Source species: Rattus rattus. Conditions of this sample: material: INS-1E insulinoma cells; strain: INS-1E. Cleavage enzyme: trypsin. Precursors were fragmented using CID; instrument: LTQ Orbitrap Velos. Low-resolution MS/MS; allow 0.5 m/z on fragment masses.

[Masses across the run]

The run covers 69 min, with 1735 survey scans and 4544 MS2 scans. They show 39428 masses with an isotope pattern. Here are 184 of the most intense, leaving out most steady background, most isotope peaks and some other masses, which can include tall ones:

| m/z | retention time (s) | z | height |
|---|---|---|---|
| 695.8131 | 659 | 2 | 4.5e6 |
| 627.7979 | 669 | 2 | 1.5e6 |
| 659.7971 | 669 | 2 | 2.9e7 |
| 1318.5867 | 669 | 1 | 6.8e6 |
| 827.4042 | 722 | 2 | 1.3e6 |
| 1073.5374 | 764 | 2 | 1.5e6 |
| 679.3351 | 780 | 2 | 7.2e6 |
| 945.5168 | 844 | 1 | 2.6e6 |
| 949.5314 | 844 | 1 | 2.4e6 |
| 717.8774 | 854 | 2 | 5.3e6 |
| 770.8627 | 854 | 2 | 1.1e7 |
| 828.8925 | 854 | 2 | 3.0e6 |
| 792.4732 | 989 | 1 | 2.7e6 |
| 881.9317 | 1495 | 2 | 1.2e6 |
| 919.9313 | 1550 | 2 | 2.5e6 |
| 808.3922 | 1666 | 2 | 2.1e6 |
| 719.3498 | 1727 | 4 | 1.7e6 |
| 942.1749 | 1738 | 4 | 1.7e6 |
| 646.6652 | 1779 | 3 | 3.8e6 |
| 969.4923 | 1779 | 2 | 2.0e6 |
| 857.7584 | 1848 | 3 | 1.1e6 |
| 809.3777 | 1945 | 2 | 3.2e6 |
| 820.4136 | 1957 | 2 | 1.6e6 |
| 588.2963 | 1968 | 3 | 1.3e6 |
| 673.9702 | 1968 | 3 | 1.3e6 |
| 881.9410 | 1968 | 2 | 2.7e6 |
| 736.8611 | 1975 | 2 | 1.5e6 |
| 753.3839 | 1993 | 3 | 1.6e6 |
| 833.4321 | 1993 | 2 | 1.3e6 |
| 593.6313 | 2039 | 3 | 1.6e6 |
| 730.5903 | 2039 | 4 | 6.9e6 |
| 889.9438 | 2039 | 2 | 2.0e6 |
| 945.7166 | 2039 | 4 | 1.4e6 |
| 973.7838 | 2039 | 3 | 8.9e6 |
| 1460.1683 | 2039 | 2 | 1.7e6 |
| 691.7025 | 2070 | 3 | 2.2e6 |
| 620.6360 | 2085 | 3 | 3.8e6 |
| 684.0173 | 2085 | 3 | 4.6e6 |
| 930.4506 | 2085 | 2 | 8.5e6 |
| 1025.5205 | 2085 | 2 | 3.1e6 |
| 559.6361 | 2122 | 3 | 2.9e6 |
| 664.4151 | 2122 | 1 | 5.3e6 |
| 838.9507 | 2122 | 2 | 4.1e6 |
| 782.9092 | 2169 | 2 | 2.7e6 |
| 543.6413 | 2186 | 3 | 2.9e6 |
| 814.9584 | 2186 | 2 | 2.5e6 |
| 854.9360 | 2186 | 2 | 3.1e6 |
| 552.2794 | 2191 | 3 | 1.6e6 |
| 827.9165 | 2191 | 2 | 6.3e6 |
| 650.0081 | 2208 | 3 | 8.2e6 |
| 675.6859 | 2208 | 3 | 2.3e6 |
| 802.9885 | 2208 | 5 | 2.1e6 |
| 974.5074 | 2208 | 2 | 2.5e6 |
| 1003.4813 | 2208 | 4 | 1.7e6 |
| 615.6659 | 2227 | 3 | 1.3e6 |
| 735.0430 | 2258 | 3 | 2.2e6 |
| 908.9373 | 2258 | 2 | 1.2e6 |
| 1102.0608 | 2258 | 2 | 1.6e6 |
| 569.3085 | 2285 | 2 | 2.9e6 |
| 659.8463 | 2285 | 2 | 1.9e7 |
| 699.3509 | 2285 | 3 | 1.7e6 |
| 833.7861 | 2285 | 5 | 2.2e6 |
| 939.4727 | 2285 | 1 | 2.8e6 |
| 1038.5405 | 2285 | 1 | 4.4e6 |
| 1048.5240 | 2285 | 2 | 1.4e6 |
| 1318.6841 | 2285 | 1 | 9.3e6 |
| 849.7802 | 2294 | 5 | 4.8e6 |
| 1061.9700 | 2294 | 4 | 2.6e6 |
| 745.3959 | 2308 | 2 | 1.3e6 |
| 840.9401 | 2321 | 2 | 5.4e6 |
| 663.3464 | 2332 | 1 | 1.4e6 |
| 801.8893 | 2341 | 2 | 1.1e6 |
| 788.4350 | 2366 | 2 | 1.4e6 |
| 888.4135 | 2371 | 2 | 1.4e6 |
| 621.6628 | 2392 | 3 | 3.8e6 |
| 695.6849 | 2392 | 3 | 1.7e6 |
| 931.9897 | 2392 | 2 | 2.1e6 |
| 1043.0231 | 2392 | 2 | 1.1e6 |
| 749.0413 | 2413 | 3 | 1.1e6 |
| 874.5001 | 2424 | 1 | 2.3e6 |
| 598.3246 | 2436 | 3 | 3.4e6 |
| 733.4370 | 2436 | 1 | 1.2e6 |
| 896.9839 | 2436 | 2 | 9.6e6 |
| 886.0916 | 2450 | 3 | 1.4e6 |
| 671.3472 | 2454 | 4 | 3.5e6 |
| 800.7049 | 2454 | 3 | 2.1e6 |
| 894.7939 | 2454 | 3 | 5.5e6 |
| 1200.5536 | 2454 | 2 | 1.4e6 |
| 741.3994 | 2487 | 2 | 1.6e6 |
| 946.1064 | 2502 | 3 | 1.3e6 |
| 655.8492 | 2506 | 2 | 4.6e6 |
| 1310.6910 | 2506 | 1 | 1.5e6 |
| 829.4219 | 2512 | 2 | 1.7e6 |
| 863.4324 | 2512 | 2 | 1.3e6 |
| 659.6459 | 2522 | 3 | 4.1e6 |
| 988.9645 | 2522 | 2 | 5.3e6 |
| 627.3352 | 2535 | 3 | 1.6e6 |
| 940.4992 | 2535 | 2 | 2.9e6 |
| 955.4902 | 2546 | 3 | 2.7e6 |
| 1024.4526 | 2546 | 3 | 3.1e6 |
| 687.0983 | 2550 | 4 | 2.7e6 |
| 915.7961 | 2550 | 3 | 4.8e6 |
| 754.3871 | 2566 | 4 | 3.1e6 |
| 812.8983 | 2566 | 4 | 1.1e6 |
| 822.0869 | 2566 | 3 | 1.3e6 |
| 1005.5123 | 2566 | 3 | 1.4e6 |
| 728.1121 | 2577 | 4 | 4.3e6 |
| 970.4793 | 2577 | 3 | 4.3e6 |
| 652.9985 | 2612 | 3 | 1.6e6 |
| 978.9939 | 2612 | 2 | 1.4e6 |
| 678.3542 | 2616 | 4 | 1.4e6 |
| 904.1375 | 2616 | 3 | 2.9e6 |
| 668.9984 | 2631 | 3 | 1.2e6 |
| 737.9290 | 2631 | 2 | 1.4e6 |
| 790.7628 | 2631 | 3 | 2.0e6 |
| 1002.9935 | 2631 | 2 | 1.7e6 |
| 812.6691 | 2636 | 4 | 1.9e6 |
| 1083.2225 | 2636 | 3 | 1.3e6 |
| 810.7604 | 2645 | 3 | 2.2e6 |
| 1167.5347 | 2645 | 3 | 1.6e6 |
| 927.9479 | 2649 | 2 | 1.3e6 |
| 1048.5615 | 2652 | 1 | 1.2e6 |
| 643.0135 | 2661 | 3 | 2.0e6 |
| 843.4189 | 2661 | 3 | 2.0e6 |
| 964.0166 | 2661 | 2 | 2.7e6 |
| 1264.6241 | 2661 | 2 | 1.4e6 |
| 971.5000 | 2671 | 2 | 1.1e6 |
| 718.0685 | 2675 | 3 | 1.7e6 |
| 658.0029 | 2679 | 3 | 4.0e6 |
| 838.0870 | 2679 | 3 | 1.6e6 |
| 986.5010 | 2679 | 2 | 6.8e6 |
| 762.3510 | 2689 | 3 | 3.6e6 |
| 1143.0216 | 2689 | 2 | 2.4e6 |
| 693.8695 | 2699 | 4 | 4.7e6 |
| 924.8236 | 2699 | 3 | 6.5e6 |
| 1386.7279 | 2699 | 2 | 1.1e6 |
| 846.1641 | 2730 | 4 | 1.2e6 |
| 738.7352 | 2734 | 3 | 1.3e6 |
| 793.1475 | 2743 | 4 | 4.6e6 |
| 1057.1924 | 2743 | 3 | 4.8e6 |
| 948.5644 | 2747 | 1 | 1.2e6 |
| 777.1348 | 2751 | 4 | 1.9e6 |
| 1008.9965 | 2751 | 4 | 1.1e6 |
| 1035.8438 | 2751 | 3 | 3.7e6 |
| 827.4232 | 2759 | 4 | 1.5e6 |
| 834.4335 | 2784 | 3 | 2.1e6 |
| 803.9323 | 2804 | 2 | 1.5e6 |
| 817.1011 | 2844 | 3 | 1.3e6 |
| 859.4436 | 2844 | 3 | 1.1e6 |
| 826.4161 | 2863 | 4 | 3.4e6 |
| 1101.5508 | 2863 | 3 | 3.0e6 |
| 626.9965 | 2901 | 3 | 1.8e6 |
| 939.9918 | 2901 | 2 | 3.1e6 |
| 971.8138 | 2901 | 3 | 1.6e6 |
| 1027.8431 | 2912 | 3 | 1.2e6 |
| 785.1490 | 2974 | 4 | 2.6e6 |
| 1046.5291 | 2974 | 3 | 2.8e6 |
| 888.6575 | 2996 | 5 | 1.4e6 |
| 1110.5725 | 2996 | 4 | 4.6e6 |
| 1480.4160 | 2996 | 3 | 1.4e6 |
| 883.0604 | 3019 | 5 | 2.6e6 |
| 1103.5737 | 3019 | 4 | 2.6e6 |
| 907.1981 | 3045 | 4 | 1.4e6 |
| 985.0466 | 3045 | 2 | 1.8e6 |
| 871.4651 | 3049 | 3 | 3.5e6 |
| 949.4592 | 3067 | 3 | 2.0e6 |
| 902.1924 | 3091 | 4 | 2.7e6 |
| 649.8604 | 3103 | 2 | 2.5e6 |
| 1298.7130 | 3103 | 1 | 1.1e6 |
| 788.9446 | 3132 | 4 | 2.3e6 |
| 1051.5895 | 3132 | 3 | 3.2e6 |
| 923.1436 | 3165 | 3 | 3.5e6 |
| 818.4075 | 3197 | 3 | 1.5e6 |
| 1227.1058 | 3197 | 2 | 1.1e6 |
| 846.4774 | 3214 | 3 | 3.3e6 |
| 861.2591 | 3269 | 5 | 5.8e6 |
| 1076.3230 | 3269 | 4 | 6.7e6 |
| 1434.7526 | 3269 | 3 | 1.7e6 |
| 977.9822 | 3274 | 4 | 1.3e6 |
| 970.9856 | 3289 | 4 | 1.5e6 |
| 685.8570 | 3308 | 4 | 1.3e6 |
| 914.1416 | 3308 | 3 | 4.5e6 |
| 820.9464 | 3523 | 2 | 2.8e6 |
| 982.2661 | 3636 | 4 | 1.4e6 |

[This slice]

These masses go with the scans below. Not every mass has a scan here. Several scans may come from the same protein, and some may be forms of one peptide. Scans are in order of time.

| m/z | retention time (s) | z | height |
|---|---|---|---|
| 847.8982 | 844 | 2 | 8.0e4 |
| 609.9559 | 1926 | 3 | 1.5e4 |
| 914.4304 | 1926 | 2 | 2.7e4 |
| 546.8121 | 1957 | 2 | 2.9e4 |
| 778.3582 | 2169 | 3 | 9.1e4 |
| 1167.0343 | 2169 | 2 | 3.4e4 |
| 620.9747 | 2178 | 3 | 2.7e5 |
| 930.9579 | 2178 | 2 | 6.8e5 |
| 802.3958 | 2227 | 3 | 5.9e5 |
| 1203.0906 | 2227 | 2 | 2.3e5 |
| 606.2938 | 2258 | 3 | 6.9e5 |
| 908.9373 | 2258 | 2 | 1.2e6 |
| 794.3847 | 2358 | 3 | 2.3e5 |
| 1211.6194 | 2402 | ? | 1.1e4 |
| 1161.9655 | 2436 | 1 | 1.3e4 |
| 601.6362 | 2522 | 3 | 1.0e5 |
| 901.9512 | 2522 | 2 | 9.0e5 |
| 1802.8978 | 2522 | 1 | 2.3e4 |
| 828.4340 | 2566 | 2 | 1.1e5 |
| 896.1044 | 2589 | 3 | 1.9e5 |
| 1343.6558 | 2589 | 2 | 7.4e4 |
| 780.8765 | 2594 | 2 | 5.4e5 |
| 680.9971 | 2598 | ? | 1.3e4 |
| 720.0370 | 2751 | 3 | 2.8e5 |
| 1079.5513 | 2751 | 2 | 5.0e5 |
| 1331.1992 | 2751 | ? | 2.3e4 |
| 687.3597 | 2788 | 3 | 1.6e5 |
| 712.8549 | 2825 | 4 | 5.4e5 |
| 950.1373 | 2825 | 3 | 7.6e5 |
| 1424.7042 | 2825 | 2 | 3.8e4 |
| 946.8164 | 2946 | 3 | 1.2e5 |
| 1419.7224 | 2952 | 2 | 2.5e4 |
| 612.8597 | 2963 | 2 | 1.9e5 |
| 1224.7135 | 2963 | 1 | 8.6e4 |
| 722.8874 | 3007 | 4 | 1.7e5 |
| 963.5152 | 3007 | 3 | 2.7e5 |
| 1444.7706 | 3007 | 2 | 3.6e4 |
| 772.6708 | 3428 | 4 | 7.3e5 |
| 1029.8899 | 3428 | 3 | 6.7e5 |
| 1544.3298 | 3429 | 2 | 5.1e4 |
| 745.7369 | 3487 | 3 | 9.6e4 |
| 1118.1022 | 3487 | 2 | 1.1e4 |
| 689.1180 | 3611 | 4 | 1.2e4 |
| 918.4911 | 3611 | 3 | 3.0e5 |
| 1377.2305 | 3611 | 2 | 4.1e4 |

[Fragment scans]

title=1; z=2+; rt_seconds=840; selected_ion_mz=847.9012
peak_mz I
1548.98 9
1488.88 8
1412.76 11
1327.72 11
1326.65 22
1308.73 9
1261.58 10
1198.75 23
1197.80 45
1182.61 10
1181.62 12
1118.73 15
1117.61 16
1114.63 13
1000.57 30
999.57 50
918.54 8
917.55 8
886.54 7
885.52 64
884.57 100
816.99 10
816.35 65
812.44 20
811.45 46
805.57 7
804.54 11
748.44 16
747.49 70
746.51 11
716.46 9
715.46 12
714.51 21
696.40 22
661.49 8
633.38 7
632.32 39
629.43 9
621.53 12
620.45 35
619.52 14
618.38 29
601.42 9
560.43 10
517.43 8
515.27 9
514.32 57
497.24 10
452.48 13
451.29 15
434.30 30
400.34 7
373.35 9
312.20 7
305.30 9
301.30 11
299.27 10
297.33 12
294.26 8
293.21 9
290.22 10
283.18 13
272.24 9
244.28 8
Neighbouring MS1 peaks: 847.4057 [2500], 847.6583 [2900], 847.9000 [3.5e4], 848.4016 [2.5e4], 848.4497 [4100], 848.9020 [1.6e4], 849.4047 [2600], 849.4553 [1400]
Ranked matches: {"(+304.21)-EM(+15.99)DDGLAEGGPQR": "high"}
From: Similar to RIKEN cDNA 1810054G18 (Predicted), isoform CRA_a (Lin37, A6J9Y6, Rattus norvegicus)
Peak identities:
  400.34 y3
  434.30 b1
  497.24 y5-NH3
  514.32 y5
  515.27 y5 iso1
  696.40 b3
  714.51 y7
  715.46 y7 iso1
  811.45 b4
  812.44 b4 iso1
  884.57 y9
  885.52 y9 iso1
  999.57 y10
  1000.57 y10 iso1
  1114.63 y11
  1181.62 b8
  1182.61 b8 iso1
  1261.58 y12

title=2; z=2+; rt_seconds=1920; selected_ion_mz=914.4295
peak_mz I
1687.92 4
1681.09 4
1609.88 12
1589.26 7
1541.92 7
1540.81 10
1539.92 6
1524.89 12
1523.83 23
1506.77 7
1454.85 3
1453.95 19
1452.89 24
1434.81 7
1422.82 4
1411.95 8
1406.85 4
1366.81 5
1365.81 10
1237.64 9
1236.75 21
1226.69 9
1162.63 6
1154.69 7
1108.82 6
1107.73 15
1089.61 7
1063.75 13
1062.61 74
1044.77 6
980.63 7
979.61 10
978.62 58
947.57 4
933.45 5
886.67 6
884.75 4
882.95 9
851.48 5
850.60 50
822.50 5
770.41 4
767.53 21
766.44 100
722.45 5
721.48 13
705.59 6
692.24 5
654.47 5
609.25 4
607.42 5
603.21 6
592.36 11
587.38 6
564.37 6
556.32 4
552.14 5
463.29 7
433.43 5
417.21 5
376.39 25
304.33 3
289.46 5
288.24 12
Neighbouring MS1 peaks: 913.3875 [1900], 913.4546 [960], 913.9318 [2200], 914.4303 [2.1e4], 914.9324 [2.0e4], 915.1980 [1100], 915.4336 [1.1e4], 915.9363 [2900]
Ranked matches: {"(+304.21)-ASEEEPDYGEELR": "high"}
From: Secretogranin-1 (Chgb, O35314, Rattus norvegicus)
Peak identities:
  288.24 y2
  376.39 b1
  417.21 y3
  463.29 b2
  564.37 a3
  592.36 b3
  721.48 b4
  722.45 b4 iso1
  766.44 y6
  767.53 y6 iso1
  822.50 a5
  850.60 b5
  851.48 b5 iso1
  947.57 b6
  978.62 y8
  979.61 y8 iso1
  1044.77 b7-H2O
  1062.61 b7
  1063.75 b7 iso1
  1089.61 y9-H2O
  1107.73 y9
  1108.82 y9 iso1
  1236.75 y10
  1237.64 y10 iso1
  1365.81 y11
  1366.81 y11 iso1
  1411.95 b10
  1434.81 y12-H2O
  1452.89 y12
  1453.95 y12 iso1
  1540.81 b11
  1541.92 b11 iso1

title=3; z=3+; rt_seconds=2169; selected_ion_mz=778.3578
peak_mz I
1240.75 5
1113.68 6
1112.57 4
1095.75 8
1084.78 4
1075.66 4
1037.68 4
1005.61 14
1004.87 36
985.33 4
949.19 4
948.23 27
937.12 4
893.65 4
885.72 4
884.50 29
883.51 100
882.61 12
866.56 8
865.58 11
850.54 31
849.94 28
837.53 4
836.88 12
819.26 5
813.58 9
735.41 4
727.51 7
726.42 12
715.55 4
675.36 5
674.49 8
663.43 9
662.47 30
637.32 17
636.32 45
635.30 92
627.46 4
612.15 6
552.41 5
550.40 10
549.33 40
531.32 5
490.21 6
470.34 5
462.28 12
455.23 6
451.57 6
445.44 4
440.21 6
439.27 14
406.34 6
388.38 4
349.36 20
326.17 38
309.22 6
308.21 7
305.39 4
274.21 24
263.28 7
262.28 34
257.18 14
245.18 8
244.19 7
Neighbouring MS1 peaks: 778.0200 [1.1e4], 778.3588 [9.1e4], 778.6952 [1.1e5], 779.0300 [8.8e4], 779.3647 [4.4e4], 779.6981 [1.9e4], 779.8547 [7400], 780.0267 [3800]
Ranked matches: {"(+304.21)-AEETSTM(+15.99)EEDRVPVIC(+57.02)M(+15.99)": "high"}
From: Repressor of RNA polymerase III transcription MAF1 homolog (Maf1, Q5XIH0, Rattus norvegicus)
Peak identities:
  308.21 y2-H2O
  326.17 y2
  439.27 y3
  440.21 y3 iso1
  462.28 b6++
  635.30 y5
  636.32 y5 iso1
  735.41 b4
  849.94 b12++
  850.54 y14++
  948.23 b14++
  1004.87 b15++
  1005.61 y8
  1084.78 b16++

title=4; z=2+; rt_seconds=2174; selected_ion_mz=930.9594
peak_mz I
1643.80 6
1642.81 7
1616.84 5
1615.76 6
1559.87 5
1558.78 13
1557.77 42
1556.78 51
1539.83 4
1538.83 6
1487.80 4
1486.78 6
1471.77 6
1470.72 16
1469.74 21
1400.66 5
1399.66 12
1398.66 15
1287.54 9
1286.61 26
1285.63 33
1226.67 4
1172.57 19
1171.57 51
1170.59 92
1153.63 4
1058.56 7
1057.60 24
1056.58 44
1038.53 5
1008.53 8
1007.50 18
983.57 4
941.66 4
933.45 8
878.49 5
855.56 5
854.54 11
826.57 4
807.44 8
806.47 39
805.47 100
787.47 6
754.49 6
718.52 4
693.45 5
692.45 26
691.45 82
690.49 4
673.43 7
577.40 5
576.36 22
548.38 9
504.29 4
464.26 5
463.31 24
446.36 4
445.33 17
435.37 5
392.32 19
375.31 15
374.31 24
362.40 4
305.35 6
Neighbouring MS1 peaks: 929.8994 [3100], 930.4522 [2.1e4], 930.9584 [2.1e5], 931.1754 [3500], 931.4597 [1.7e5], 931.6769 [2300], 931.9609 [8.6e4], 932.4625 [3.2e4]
Ranked matches: {"(+304.21)-SAIDYSDSTLEEAR": "high"}
From: cysteine--tRNA ligase (Cars2, A0A8I5ZXZ9, Rattus norvegicus)
Peak identities:
  392.32 b1
  435.37 a2
  445.33 b2-H2O
  463.31 b2
  464.26 b2 iso1
  504.29 y4
  548.38 a3
  576.36 b3
  577.40 b3 iso1
  673.43 b4-H2O
  691.45 b4
  692.45 b4 iso1
  718.52 y6
  787.47 y7-H2O
  805.47 y7
  806.47 y7 iso1
  826.57 a5
  854.54 b5
  855.56 b5 iso1
  941.66 b6
  1007.50 y9
  1008.53 y9 iso1
  1038.53 b7-H2O
  1056.58 b7
  1057.60 b7 iso1
  1153.63 y10-NH3
  1170.59 y10
  1171.57 y10 iso1
  1226.67 b9-H2O
  1285.63 y11
  1286.61 y11 iso1
  1398.66 y12
  1399.66 y12 iso1
  1469.74 y13
  1470.72 y13 iso1
  1486.78 b11
  1487.80 b11 iso1
  1615.76 b12
  1616.84 b12 iso1

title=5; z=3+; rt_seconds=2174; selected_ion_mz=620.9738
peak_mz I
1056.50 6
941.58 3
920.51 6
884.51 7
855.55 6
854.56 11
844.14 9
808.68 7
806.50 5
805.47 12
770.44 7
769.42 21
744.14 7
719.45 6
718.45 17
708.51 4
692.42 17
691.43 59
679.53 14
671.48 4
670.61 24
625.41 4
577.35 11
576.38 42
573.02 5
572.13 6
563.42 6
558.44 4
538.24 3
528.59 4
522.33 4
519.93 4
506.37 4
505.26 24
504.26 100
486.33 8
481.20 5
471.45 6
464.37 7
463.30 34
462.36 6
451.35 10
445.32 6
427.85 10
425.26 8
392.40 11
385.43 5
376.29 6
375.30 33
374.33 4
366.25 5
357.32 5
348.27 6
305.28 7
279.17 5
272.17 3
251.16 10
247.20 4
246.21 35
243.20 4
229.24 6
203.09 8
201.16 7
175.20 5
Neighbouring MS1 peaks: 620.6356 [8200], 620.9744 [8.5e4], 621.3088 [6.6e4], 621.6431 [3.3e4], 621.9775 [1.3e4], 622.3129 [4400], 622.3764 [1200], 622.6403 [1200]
The same neutral mass as scan 4, in a different charge state and at about the same time. Shared peaks include that scan's b3, b4, b5, b6, b7, y4, y6 and y7.
Ranked matches: {"(+304.21)-SAIDYSDSTLEEAR": "high"}
From: cysteine--tRNA ligase (Cars2, A0A8I5ZXZ9, Rattus norvegicus)
Peak identities:
  175.20 y1
  246.21 y2
  357.32 y3-H2O
  375.30 y3
  376.29 y3 iso1
  392.40 b1
  427.85 b5++
  445.32 b2-H2O
  463.30 b2
  464.37 b2 iso1
  486.33 y4-H2O
  504.26 y4
  505.26 y4 iso1
  558.44 b3-H2O
  576.38 b3
  577.35 b3 iso1
  670.61 b10-H2O++
  679.53 b10++
  691.43 b4
  692.42 b4 iso1
  718.45 y6
  719.45 y6 iso1
  805.47 y7
  806.50 y7 iso1
  844.14 b13++
  854.56 b5
  855.55 b5 iso1
  920.51 y8
  941.58 b6
  1056.50 b7

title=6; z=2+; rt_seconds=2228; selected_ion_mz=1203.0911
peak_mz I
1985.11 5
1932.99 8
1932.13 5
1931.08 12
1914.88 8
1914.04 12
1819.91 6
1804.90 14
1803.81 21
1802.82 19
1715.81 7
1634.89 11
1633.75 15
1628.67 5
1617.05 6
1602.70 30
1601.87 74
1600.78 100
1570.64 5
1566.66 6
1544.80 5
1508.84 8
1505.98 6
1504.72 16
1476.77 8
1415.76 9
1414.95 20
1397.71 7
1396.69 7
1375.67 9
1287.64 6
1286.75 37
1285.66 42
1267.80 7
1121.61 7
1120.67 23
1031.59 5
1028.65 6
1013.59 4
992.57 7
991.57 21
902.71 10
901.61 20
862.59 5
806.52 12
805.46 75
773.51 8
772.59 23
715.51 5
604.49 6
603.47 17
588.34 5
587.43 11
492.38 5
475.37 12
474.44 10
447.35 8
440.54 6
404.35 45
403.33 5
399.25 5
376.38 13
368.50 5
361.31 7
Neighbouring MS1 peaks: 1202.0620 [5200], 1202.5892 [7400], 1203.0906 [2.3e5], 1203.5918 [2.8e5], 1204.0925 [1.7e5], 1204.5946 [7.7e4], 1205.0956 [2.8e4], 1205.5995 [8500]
Ranked matches: {"(+304.21)-VAQSDGEESPAEEGQLLGER": "high"}
From: Protein transport protein Sec31A (Sec31a, Q9Z2Q1, Rattus norvegicus)
Peak identities:
  361.31 y3
  376.38 a1
  404.35 b1
  447.35 a2
  474.44 y4
  475.37 b2
  587.43 y5
  588.34 y5 iso1
  603.47 b3
  604.49 b3 iso1
  715.51 y6
  772.59 y7 or y14++
  805.46 b5
  806.52 b5 iso1
  862.59 b6
  901.61 y8
  902.71 y8 iso1
  991.57 b7
  992.57 b7 iso1
  1013.59 y9-NH3
  1120.67 b8
  1121.61 b8 iso1
  1267.80 y12-H2O
  1285.66 y12
  1286.75 y12 iso1
  1375.67 b11
  1396.69 y13-H2O
  1476.77 a12
  1504.72 b12
  1600.78 y15
  1601.87 y15 iso1
  1633.75 b13
  1634.89 b13 iso1
  1715.81 y16
  1802.82 y17
  1803.81 y17 iso1
  1914.04 b16-H2O
  1914.88 b16-H2O iso1
  1931.08 y18
  1932.13 y18 iso1

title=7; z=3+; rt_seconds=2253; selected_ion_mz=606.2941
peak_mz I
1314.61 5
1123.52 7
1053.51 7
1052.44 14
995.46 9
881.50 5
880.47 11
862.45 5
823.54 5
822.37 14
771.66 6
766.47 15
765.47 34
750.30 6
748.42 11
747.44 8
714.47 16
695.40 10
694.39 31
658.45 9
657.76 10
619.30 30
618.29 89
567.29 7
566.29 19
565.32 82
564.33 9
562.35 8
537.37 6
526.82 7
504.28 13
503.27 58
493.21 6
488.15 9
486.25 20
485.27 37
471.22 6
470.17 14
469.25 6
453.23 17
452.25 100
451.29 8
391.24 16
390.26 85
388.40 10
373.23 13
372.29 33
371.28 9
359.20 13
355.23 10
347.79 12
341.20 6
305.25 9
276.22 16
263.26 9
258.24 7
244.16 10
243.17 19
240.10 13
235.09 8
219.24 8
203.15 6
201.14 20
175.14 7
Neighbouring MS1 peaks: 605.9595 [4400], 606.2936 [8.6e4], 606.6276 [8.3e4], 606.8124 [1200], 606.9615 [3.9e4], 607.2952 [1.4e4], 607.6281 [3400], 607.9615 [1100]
Ranked matches: {"(+304.21)-M(+15.99)IEQDDFDINTR": "high"}
From: Bifunctional UDP-N-acetylglucosamine 2-epimerase/N-acetylmannosamine kinase (Gne, O35826, Rattus norvegicus)
Peak identities:
  175.14 y1
  258.24 y2-H2O
  276.22 y2
  347.79 b3++
  390.26 y3
  391.24 y3 iso1
  452.25 b1
  453.23 b1 iso1
  469.25 b5++
  485.27 y4-H2O
  503.27 y4
  504.28 y4 iso1
  526.82 b6++
  537.37 a2
  562.35 y9++
  565.32 b2
  566.29 b2 iso1
  618.29 y5
  619.30 y5 iso1
  657.76 b8++
  694.39 b3
  695.40 b3 iso1
  714.47 b9++
  765.47 y6
  766.47 y6 iso1
  822.37 b4 or b11++
  862.45 y7-H2O
  880.47 y7
  881.50 y7 iso1
  995.46 y8
  1052.44 b6
  1053.51 b6 iso1
  1123.52 y9
  1314.61 b8

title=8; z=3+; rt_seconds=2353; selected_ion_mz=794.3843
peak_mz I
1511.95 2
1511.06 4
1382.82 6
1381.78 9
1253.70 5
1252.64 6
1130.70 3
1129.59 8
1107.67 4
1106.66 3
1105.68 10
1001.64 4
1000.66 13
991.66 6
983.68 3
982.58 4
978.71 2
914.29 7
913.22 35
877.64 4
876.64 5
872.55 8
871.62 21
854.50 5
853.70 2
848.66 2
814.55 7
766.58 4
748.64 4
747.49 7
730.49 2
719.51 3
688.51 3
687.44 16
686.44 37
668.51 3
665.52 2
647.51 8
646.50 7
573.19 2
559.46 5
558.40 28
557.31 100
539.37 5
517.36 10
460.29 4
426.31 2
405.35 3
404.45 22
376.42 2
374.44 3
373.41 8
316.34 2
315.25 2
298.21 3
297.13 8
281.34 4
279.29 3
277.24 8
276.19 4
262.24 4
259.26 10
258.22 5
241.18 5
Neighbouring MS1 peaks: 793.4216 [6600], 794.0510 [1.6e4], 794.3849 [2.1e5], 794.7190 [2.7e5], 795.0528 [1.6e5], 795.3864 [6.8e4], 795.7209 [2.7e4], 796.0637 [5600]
Ranked matches: {"(+304.21)-VLETEN(+0.98)NFEEGQEPSPTR": "medium", "(+304.21)-VLETENN(+0.98)FEEGQEPSPTR": "very low"}
From: Microtubule-actin cross-linking factor 1 (Macf1, D3ZHV2, Rattus norvegicus)
Peak identities for the leading candidate:
  258.22 y2-H2O
  259.26 y2-NH3 or b2++
  276.19 y2
  279.29 y5++
  373.41 y3
  376.42 a1
  404.45 b1
  405.35 b1 iso1
  460.29 y4
  517.36 b2
  539.37 y5-H2O
  557.31 y5
  558.40 y5 iso1
  646.50 b3
  668.51 y6-H2O
  686.44 y6
  687.44 y6 iso1
  747.49 b4
  748.64 b4 iso1
  814.55 y7
  854.50 y8-NH3
  871.62 y8
  872.55 y8 iso1
  876.64 b5
  913.22 b13++
  982.58 y9-H2O
  991.66 b6
  1000.66 y9
  1001.64 y9 iso1
  1105.68 b7
  1106.66 b7 iso1
  1129.59 y10
  1130.70 y10 iso1
  1252.64 b8
  1253.70 b8 iso1
  1381.78 b9
  1382.82 b9 iso1

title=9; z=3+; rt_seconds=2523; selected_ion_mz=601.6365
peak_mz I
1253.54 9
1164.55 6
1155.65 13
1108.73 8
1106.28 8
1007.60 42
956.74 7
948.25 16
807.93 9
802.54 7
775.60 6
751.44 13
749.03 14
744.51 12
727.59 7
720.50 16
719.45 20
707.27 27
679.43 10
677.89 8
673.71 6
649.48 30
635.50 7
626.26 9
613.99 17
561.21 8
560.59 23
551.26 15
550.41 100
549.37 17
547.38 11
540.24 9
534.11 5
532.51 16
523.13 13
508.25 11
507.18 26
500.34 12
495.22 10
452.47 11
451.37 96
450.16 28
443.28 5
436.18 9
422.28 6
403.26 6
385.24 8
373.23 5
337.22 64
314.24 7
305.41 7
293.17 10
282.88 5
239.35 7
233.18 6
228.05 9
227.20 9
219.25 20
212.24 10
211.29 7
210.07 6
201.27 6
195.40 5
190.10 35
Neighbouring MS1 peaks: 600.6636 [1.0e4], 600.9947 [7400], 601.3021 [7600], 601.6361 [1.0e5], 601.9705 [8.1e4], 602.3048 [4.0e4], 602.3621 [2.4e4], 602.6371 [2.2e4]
Ranked matches: {"(+42.01)-M(+15.99)M(+15.99)LGAEGGEGFVVK(+304.21)": "high"}
From: Heterogeneous nuclear ribonucleoprotein H (Hnrnph1, Q8VHV7, Rattus norvegicus)
Peak identities:
  190.10 b1
  337.22 b2
  422.28 a3
  450.16 b3
  451.37 y1
  452.47 y1 iso1
  495.22 b10-H2O++
  507.18 b4
  508.25 b4 iso1
  550.41 y2
  551.26 y2 iso1
  649.48 y3
  707.27 b6
  1007.60 b10
  1253.54 b12

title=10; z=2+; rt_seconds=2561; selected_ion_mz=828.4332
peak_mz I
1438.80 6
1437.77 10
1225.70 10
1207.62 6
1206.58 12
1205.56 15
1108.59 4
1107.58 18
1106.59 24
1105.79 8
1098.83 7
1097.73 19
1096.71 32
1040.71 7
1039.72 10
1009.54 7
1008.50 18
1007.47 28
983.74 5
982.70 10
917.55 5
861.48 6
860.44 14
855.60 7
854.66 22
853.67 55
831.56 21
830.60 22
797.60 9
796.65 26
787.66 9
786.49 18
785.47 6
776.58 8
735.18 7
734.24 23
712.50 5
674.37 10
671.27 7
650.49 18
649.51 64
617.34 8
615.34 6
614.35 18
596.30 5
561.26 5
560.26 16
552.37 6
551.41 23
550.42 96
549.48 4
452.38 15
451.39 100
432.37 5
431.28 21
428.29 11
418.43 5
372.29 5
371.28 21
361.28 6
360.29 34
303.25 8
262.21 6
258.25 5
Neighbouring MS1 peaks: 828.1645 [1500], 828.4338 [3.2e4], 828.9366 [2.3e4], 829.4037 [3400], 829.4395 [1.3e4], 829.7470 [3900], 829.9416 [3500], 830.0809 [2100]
Relative to scan 9, this peptide measures about 147.04 Da lighter. Shared peaks include scan 9's y1, y2 and y3. Shifted by that mass: scan 9's b3 to 303.25 (b2 here), b4 to 360.29 (b3 here), b6 to 560.26 (b5 here), b10 to 860.44 (b9 here), b12 to 1106.59 (b11 here).
Ranked matches: {"(+42.01)-M(+15.99)LGAEGGEGFVVK(+304.21)": "high"}
From: Heterogeneous nuclear ribonucleoprotein H (Hnrnph1, Q8VHV7, Rattus norvegicus)
Peak identities:
  303.25 b2
  360.29 b3
  361.28 b3 iso1
  431.28 b4
  432.37 b4 iso1
  451.39 y1
  452.38 y1 iso1
  550.42 y2
  551.41 y2 iso1
  560.26 b5
  561.26 b5 iso1
  617.34 b6
  649.51 y3
  650.49 y3 iso1
  674.37 b7
  734.24 y12++
  785.47 b8-H2O
  796.65 y4
  797.60 y4 iso1
  853.67 y5
  854.66 y5 iso1
  860.44 b9
  861.48 b9 iso1
  982.70 y6
  983.74 y6 iso1
  1007.47 b10
  1008.50 b10 iso1
  1039.72 y7
  1040.71 y7 iso1
  1096.71 y8
  1097.73 y8 iso1
  1106.59 b11
  1107.58 b11 iso1
  1205.56 b12
  1206.58 b12 iso1
  1225.70 y9

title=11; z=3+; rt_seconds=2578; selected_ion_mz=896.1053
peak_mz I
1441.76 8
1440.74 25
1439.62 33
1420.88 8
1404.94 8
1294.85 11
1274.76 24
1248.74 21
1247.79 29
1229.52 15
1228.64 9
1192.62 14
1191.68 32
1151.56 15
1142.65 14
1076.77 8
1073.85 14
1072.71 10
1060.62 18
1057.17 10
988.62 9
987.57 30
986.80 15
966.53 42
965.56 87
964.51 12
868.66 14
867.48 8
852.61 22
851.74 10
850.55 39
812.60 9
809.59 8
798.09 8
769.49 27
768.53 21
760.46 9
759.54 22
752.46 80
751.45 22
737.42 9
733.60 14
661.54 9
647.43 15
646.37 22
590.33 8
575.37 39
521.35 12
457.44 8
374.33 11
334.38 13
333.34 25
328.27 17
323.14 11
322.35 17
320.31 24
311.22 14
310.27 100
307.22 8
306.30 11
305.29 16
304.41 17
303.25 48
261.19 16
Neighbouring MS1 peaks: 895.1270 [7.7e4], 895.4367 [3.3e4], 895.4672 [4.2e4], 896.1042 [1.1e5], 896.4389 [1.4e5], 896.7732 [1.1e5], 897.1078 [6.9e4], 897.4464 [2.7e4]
Ranked matches: {"(+304.21)-AEM(+15.99)VVDPETM(+15.99)PYLDIANQTGR": "high"}
From: Negative regulator of ubiquitin-like proteins 1 (Nub1, A0ABK0LZ87, Rattus norvegicus)
Peak identities:
  333.34 y3
  575.37 y5
  646.37 y6
  751.45 b4
  759.54 y7
  760.46 y7 iso1
  850.55 b5 or b12++
  852.61 y15-H2O++
  964.51 b14++
  965.56 b6
  966.53 b6 iso1
  987.57 y9
  988.62 y9 iso1
  1191.68 b8
  1192.62 b8 iso1
  1247.79 y11 or b20-H2O++
  1274.76 b9-H2O
  1439.62 b10
  1440.74 b10 iso1

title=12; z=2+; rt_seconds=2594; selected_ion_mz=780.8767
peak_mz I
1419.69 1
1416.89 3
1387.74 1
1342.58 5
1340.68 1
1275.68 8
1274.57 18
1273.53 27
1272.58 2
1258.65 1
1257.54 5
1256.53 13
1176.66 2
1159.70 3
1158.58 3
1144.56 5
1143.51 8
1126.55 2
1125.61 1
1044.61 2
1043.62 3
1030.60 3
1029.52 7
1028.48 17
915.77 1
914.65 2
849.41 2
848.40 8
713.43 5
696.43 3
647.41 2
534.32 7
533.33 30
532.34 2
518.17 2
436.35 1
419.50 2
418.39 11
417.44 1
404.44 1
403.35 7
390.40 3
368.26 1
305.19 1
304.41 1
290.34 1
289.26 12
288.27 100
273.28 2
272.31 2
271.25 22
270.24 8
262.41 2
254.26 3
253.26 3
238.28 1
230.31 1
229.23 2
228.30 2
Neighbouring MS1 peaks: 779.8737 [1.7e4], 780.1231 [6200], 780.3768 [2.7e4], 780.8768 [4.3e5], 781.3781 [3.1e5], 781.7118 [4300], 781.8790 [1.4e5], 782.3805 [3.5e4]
Ranked matches: {"(+304.21)-LDYW(+31.99)EDDLR": "fairly high"}
From: Neurobeachin (Nbea, A0A8I6AP41, Rattus norvegicus)
Peak identities:
  270.24 y2-H2O
  271.25 y2-NH3
  288.27 y2
  390.40 a1
  403.35 y3
  404.44 y3 iso1
  418.39 b1
  419.50 b1 iso1
  533.33 b2
  534.32 b2 iso1
  696.43 b3
  848.40 y6-NH3
  849.41 y6-NH3 iso1
  1028.48 y7
  1029.52 y7 iso1
  1043.62 b5
  1044.61 b5 iso1
  1143.51 y8
  1144.56 y8 iso1
  1158.58 b6
  1159.70 b6 iso1
  1256.53 b7-NH3
  1257.54 b7-NH3 iso1
  1273.53 b7
  1274.57 b7 iso1

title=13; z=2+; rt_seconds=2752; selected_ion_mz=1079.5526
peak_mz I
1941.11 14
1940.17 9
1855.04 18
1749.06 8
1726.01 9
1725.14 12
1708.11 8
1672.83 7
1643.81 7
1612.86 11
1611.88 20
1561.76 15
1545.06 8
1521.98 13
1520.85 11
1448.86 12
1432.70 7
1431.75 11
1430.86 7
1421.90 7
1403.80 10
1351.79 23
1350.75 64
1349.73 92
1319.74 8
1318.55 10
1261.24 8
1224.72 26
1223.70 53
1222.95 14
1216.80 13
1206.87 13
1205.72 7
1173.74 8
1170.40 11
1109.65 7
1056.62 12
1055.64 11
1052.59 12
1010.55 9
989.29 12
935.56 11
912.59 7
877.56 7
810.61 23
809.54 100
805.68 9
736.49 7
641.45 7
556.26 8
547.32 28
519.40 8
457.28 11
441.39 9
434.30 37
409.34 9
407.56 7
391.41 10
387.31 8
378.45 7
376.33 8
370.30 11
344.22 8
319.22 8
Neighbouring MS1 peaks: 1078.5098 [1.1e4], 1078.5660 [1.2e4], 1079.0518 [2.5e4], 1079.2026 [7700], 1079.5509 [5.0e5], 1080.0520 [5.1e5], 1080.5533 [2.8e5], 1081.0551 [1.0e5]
Ranked matches: {"(+304.21)-EIFDSRGNPTVEVDLY": "high"}
From: Alpha-enolase (Eno1, P04764, Rattus norvegicus)
Peak identities:
  434.30 b1
  519.40 a2
  547.32 b2
  809.54 b4
  810.61 b4 iso1
  935.56 y8
  989.29 b15++
  1052.59 b6
  1109.65 b7
  1205.72 b8-H2O
  1223.70 b8
  1224.72 b8 iso1
  1349.73 y12
  1350.75 y12 iso1
  1403.80 b10-H2O
  1421.90 b10
  1520.85 b11
  1611.88 y14
  1612.86 y14 iso1
  1749.06 b13

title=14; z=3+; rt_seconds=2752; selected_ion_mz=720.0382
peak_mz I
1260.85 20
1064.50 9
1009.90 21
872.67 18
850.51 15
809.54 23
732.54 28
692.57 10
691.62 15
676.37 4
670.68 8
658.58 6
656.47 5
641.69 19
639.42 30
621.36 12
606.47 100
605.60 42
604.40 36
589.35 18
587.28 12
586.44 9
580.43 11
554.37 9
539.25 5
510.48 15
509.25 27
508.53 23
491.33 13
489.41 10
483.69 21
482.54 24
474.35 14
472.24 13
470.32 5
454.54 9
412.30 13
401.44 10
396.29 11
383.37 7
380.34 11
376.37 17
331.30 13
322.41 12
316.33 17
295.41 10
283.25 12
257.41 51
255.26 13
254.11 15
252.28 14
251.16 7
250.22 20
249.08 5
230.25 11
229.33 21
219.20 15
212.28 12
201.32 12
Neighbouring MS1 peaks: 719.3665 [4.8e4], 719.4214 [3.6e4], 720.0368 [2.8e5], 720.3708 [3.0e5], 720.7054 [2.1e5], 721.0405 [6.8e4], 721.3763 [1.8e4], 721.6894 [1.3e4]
Ranked matches: none found

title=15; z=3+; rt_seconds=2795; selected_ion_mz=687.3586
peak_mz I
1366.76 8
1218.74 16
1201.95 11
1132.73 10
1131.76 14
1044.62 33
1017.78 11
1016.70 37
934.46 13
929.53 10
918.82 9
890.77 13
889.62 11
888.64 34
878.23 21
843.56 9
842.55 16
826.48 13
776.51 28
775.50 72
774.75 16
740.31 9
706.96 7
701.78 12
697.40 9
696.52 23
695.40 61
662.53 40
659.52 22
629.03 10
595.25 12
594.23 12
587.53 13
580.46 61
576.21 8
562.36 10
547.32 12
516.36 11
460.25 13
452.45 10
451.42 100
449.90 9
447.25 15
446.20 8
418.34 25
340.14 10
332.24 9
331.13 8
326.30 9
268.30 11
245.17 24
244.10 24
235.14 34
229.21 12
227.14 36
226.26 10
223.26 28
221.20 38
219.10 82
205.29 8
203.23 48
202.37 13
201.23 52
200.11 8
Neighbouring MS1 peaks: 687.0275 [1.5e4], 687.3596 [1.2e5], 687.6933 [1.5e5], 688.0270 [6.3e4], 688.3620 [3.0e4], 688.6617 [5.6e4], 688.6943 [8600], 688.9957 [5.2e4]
Ranked matches: {"(+304.21)-LEDLLQDSM(+15.99)DEK(+304.21)": "high"}
From: Microtubule-actin cross-linking factor 1 (Macf1, D3ZHV2, Rattus norvegicus)
Peak identities:
  226.26 y1++
  418.34 b1
  451.42 y1
  452.45 y1 iso1
  547.32 b2
  562.36 y2-H2O
  580.46 y2
  662.53 b3
  695.40 y3
  696.52 y3 iso1
  775.50 b4
  776.51 b4 iso1
  842.55 y4
  843.56 y4 iso1
  888.64 b5
  889.62 b5 iso1
  929.53 y5
  1016.70 b6
  1017.78 b6 iso1
  1044.62 y6
  1131.76 b7
  1132.73 b7 iso1
  1218.74 b8

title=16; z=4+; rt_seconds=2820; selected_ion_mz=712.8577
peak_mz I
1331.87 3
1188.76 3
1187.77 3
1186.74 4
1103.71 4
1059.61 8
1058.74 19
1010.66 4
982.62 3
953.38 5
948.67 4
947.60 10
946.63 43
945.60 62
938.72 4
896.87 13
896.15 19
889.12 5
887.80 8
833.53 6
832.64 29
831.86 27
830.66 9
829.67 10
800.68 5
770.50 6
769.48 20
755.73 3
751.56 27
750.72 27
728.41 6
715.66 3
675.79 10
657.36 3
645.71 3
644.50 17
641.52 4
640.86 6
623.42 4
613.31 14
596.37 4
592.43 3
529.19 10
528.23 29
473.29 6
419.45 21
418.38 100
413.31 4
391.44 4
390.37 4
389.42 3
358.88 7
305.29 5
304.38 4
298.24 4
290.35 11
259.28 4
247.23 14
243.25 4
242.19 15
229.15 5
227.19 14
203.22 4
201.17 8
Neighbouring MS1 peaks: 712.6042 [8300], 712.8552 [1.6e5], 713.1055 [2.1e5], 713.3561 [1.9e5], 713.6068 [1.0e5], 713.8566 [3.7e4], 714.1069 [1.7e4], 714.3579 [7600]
Ranked matches: {"(+304.21)-LPEADDIQYPSM(+15.99)LLLTADHDDR": "high"}
From: Prolyl endopeptidase (Prep, O70196, Rattus norvegicus)
Peak identities:
  203.22 y3++
  290.35 y2
  390.37 a1
  418.38 b1
  419.45 b1 iso1
  644.50 b3
  657.36 y5
  675.79 b9++
  715.66 b4
  728.41 y6
  750.72 y13++
  829.67 y7
  831.86 y14++ or b12-H2O++
  896.15 y15++
  945.60 b6
  946.63 b6 iso1
  1058.74 b7
  1059.61 b7 iso1
  1186.74 b8
  1187.77 b8 iso1
  1331.87 b9-H2O

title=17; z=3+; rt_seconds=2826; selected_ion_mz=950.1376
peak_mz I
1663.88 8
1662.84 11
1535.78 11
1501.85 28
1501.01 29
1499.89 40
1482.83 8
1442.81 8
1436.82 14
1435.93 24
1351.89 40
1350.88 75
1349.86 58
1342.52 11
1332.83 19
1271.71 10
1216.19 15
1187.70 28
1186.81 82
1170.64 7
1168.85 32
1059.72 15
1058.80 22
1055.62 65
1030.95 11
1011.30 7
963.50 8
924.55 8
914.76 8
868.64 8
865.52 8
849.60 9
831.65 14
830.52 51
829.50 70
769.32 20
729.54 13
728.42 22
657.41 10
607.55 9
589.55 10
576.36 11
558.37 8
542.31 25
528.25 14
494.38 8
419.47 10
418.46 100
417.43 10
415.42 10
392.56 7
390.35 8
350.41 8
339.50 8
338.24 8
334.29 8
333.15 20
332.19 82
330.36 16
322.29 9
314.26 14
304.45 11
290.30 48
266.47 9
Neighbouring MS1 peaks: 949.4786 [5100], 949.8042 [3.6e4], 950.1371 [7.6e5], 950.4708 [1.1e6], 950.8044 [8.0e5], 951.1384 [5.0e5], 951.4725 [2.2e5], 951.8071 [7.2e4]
The same neutral mass as scan 16, in a different charge state and at about the same time. The peaks in common include that scan's b1, b8, y2, y5, y6 and y7.
Ranked matches: {"(+304.21)-LPEADDIQYPSM(+15.99)LLLTADHDDR": "high"}
From: Prolyl endopeptidase (Prep, O70196, Rattus norvegicus)
Peak identities:
  290.30 y2
  390.35 a1
  415.42 y7++
  418.46 b1
  419.47 b1 iso1
  542.31 y4
  657.41 y5
  728.42 y6
  729.54 y6 iso1
  829.50 y7
  924.55 y8-H2O
  1055.62 y9
  1058.80 b7 or y18-H2O++
  1168.85 y10
  1186.81 b8
  1187.70 b8 iso1
  1216.19 y21++
  1332.83 b9-NH3
  1349.86 b9
  1482.83 y13-NH3
  1499.89 y13
  1501.01 y13 iso1
  1662.84 y14
  1663.88 y14 iso1

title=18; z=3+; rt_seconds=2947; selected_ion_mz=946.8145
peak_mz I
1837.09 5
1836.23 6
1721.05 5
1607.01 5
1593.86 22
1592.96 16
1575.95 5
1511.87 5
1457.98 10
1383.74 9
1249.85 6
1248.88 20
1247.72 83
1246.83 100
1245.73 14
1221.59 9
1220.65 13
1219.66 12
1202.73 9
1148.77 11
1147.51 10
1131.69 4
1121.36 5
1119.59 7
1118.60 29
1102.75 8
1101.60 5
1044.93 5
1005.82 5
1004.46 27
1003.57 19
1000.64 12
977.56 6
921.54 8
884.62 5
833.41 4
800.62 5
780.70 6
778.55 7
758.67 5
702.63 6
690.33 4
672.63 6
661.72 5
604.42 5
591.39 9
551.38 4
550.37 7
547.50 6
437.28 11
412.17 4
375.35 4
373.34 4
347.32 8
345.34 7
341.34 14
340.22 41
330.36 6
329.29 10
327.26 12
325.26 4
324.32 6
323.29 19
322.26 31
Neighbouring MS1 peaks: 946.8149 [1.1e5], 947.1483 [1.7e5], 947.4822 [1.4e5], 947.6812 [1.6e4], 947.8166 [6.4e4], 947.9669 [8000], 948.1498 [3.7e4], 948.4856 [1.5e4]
Ranked matches: {"(+304.21)-IENPNQFVPLYTDPQEVLDM(+15.99)R": "high"}
From: Beta-adducin (Add2, Q05764, Rattus norvegicus)
Peak identities:
  322.26 y2
  437.28 y3
  547.50 b2
  550.37 y4
  758.67 b4
  778.55 y6
  1000.64 b6
  1003.57 y8
  1101.60 y9-NH3
  1118.60 y9
  1119.59 y9 iso1
  1219.66 y10
  1246.83 b8
  1247.72 b8 iso1
  1592.96 y13
  1721.05 b12

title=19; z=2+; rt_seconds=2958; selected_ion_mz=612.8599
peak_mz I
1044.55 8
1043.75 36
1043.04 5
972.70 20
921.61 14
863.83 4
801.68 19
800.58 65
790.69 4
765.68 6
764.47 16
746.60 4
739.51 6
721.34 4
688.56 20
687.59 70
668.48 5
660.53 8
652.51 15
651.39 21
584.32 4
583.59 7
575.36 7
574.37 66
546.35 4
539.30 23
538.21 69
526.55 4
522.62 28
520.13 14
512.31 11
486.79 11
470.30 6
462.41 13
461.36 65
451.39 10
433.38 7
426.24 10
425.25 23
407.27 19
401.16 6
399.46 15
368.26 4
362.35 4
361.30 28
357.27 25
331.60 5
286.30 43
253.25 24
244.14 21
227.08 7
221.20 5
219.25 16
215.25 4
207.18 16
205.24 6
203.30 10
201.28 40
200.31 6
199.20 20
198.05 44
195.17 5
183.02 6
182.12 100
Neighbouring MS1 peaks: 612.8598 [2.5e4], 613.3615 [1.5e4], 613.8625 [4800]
Ranked matches: {"(+304.21)-GVLLLGDAY": "high"}
From: Squalene monooxygenase (Sqle, P52020, Rattus norvegicus)
Peak identities:
  182.12 y1
  253.25 y2
  368.26 y3
  407.27 y4-H2O
  425.25 y4
  433.38 a2
  461.36 b2
  462.41 b2 iso1
  538.21 y5
  539.30 y5 iso1
  546.35 a3
  574.37 b3
  575.36 b3 iso1
  651.39 y6
  687.59 b4
  688.56 b4 iso1
  746.60 y7-H2O
  764.47 y7
  800.58 b5
  801.68 b5 iso1
  972.70 b7
  1043.75 b8
  1044.55 b8 iso1

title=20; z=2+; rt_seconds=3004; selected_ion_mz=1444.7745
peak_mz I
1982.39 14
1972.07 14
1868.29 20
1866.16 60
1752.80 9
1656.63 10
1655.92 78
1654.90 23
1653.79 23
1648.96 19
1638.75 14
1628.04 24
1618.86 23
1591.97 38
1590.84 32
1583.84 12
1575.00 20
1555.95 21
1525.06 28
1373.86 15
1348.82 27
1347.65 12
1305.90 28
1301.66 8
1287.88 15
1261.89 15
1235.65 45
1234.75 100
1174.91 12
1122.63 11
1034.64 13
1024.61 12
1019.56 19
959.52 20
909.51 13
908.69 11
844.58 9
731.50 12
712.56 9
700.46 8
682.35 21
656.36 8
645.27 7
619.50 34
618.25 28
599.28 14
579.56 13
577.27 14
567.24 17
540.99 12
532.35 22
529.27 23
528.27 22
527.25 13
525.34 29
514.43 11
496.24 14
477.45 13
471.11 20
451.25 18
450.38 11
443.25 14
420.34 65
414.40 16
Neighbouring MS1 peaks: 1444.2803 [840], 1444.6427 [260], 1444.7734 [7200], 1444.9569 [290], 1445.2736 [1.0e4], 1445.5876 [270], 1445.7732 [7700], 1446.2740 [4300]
Ranked matches: {"(+304.21)-DM(+15.99)DLIDVNEAFAPQFLAVQK(+304.21)": "high"}
From: 3-ketoacyl-CoA thiolase, mitochondrial (Acaa2, P13437, Rattus norvegicus)
Peak identities:
  420.34 b1
  567.24 b2
  579.56 y2
  682.35 b3
  731.50 y4-H2O
  844.58 y5-H2O
  908.69 b5
  1122.63 b7
  1234.75 y8
  1235.65 y8 iso1
  1287.88 y9-H2O
  1305.90 y9
  1347.65 b9-H2O
  1348.82 b9-NH3
  1583.84 b11
  1654.90 b12
  1866.16 y14

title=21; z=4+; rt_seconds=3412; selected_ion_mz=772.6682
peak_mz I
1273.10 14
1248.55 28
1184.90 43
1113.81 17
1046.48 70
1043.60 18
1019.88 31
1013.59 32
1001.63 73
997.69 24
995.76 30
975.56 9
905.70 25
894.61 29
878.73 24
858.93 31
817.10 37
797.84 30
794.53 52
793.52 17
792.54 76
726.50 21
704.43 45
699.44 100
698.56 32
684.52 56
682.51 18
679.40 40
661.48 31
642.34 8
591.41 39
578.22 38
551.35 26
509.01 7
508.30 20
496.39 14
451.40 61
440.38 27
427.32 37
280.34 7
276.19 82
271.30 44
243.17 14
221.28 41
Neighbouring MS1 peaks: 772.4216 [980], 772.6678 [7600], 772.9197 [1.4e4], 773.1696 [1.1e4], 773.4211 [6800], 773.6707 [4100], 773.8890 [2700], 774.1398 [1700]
Ranked matches: {"(+304.21)-VFFVESVC(+57.02)DDPDVIAANILEVK(+304.21)": "high"}
From: 6-phosphofructo-2-kinase/fructose-2,6-bisphosphatase 2 (Pfkfb2, Q9JJH5, Rattus norvegicus)
Peak identities:
  451.40 y1
  551.35 b2
  679.40 y3
  698.56 b3
  792.54 y4
  905.70 y5
  1013.59 b6
  1019.88 y6

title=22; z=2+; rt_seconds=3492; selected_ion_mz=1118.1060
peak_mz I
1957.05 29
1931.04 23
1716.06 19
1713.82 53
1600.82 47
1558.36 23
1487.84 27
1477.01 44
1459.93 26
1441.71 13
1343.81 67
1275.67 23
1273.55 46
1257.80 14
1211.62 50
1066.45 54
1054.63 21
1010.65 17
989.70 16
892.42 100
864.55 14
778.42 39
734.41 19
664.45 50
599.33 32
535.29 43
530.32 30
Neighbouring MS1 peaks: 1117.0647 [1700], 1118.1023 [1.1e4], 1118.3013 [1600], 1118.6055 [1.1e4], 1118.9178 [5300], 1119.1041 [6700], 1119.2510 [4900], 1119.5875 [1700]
Ranked matches: {"(+304.21)-ETELDAFFDDLLAK(+304.21)": "high"}
From: Secretagogin (Scgn, Q6R556, Rattus norvegicus)
Peak identities:
  535.29 b2
  664.45 b3
  864.55 a5
  892.42 b5
  1257.80 b8
  1343.81 y9
  1441.71 y10-NH3
  1487.84 b10
  1600.82 b11
  1713.82 b12

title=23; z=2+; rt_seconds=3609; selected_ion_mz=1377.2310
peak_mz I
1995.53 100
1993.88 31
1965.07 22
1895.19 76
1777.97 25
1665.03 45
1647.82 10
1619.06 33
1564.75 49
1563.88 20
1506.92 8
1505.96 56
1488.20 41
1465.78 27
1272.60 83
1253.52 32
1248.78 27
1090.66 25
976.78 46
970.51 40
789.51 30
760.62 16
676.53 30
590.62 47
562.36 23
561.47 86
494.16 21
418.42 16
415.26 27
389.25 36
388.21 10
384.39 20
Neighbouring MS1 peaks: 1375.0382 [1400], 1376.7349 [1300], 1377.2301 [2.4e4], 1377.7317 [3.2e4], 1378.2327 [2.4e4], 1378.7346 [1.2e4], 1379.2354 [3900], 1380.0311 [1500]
Ranked matches: {"(+304.21)-TALGISELTVTDLFQAIDQEER": "fairly high"}
From: Lysophosphatidylcholine acyltransferase 1 (Lpcat1, Q1HAQ0, Rattus norvegicus)
Peak identities:
  415.26 y3-H2O
  561.47 y4
  562.36 y4 iso1
  590.62 b3
  676.53 y5
  760.62 b5
  789.51 y6
  976.78 b7
  1248.78 y10
  1505.96 b12
  1506.92 b12 iso1
  1563.88 y13
  1619.06 b13
  1647.82 y14-NH3
  1665.03 y14
  1777.97 y15
  1965.07 b16
  1993.88 y17

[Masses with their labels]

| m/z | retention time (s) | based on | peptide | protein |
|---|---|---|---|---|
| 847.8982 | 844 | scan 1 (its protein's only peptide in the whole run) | (+304.21)-EM(+15.99)DDGLAEGGPQR | Lin37 (rests on one peptide) |
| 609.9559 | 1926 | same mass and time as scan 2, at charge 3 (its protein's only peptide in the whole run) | (+304.21)-ASEEEPDYGEELR | Chgb (rests on one peptide) |
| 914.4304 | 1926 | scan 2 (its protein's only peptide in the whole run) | (+304.21)-ASEEEPDYGEELR | Chgb (rests on one peptide) |
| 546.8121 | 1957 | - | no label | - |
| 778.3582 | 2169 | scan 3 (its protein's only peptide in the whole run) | (+304.21)-AEETSTM(+15.99)EEDRVPVIC(+57.02)M(+15.99) | Maf1 (rests on one peptide) |
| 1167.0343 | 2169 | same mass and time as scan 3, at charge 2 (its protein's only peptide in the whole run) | (+304.21)-AEETSTM(+15.99)EEDRVPVIC(+57.02)M(+15.99) | Maf1 (rests on one peptide) |
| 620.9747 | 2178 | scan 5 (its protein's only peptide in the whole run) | (+304.21)-SAIDYSDSTLEEAR | Cars2 (rests on one peptide) |
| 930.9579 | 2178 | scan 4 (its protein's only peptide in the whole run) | (+304.21)-SAIDYSDSTLEEAR | Cars2 (rests on one peptide) |
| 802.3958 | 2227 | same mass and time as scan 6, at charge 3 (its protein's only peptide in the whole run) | (+304.21)-VAQSDGEESPAEEGQLLGER | Sec31a (rests on one peptide) |
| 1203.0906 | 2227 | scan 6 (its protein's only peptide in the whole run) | (+304.21)-VAQSDGEESPAEEGQLLGER | Sec31a (rests on one peptide) |
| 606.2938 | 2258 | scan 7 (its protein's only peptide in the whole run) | (+304.21)-M(+15.99)IEQDDFDINTR | Gne (rests on one peptide) |
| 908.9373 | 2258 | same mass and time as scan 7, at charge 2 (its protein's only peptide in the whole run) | (+304.21)-M(+15.99)IEQDDFDINTR | Gne (rests on one peptide) |
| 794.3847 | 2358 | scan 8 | (+304.21)-VLETEN(+0.98)NFEEGQEPSPTR (site uncertain) | Macf1 |
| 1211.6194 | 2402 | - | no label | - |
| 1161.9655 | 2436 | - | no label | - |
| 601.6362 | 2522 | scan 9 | (+42.01)-M(+15.99)M(+15.99)LGAEGGEGFVVK(+304.21) | Hnrnph1 |
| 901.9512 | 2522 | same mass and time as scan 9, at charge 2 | (+42.01)-M(+15.99)M(+15.99)LGAEGGEGFVVK(+304.21) | Hnrnph1 |
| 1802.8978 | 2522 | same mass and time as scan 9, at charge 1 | (+42.01)-M(+15.99)M(+15.99)LGAEGGEGFVVK(+304.21) | Hnrnph1 |
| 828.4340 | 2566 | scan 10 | (+42.01)-M(+15.99)LGAEGGEGFVVK(+304.21) | Hnrnph1 |
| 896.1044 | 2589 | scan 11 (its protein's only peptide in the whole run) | (+304.21)-AEM(+15.99)VVDPETM(+15.99)PYLDIANQTGR | Nub1 (rests on one peptide) |
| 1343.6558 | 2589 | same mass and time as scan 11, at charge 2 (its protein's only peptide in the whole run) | (+304.21)-AEM(+15.99)VVDPETM(+15.99)PYLDIANQTGR | Nub1 (rests on one peptide) |
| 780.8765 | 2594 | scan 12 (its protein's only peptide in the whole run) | (+304.21)-LDYW(+31.99)EDDLR | Nbea (rests on one peptide) |
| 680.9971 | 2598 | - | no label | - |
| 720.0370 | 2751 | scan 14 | no label | - |
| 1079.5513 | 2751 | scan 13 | (+304.21)-EIFDSRGNPTVEVDLY | Eno1 |
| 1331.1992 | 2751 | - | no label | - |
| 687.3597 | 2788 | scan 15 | (+304.21)-LEDLLQDSM(+15.99)DEK(+304.21) | Macf1 |
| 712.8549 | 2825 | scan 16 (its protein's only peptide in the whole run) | (+304.21)-LPEADDIQYPSM(+15.99)LLLTADHDDR | Prep (rests on one peptide) |
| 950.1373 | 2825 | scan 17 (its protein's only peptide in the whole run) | (+304.21)-LPEADDIQYPSM(+15.99)LLLTADHDDR | Prep (rests on one peptide) |
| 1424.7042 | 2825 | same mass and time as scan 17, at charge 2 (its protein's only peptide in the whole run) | (+304.21)-LPEADDIQYPSM(+15.99)LLLTADHDDR | Prep (rests on one peptide) |
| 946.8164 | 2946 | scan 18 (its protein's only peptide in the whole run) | (+304.21)-IENPNQFVPLYTDPQEVLDM(+15.99)R | Add2 (rests on one peptide) |
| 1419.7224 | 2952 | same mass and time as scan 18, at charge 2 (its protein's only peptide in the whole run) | (+304.21)-IENPNQFVPLYTDPQEVLDM(+15.99)R | Add2 (rests on one peptide) |
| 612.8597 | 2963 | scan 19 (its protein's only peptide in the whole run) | (+304.21)-GVLLLGDAY | Sqle (rests on one peptide) |
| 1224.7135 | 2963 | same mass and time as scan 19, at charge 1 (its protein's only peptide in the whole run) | (+304.21)-GVLLLGDAY | Sqle (rests on one peptide) |
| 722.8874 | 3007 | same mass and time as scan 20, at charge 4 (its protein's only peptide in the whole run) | (+304.21)-DM(+15.99)DLIDVNEAFAPQFLAVQK(+304.21) | Acaa2 (rests on one peptide) |
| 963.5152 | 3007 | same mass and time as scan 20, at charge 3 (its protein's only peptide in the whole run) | (+304.21)-DM(+15.99)DLIDVNEAFAPQFLAVQK(+304.21) | Acaa2 (rests on one peptide) |
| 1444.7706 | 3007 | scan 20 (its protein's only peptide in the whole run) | (+304.21)-DM(+15.99)DLIDVNEAFAPQFLAVQK(+304.21) | Acaa2 (rests on one peptide) |
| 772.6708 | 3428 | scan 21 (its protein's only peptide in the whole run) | (+304.21)-VFFVESVC(+57.02)DDPDVIAANILEVK(+304.21) | Pfkfb2 (rests on one peptide) |
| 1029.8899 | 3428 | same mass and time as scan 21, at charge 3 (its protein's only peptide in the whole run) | (+304.21)-VFFVESVC(+57.02)DDPDVIAANILEVK(+304.21) | Pfkfb2 (rests on one peptide) |
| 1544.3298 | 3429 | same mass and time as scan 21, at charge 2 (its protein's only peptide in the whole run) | (+304.21)-VFFVESVC(+57.02)DDPDVIAANILEVK(+304.21) | Pfkfb2 (rests on one peptide) |
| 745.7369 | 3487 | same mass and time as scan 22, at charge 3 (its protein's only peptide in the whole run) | (+304.21)-ETELDAFFDDLLAK(+304.21) | Scgn (rests on one peptide) |
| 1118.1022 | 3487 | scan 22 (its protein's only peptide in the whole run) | (+304.21)-ETELDAFFDDLLAK(+304.21) | Scgn (rests on one peptide) |
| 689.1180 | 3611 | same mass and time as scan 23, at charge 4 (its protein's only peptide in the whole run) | (+304.21)-TALGISELTVTDLFQAIDQEER | Lpcat1 (rests on one peptide) |
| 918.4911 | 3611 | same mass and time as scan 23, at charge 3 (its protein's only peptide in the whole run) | (+304.21)-TALGISELTVTDLFQAIDQEER | Lpcat1 (rests on one peptide) |
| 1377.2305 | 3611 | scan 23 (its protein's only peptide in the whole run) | (+304.21)-TALGISELTVTDLFQAIDQEER | Lpcat1 (rests on one peptide) |

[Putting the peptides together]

- Scans 8 and 15: 2 peptides of Microtubule-actin cross-linking factor 1 (Macf1, D3ZHV2, Rattus norvegicus). These scans cover residues 824-835 and 1882-1899 of its 5430 residues.
- Scans 9 and 10: 2 peptides of Heterogeneous nuclear ribonucleoprotein H (Hnrnph1, Q8VHV7, Rattus norvegicus). These scans cover residues 1-14 of its 449 residues.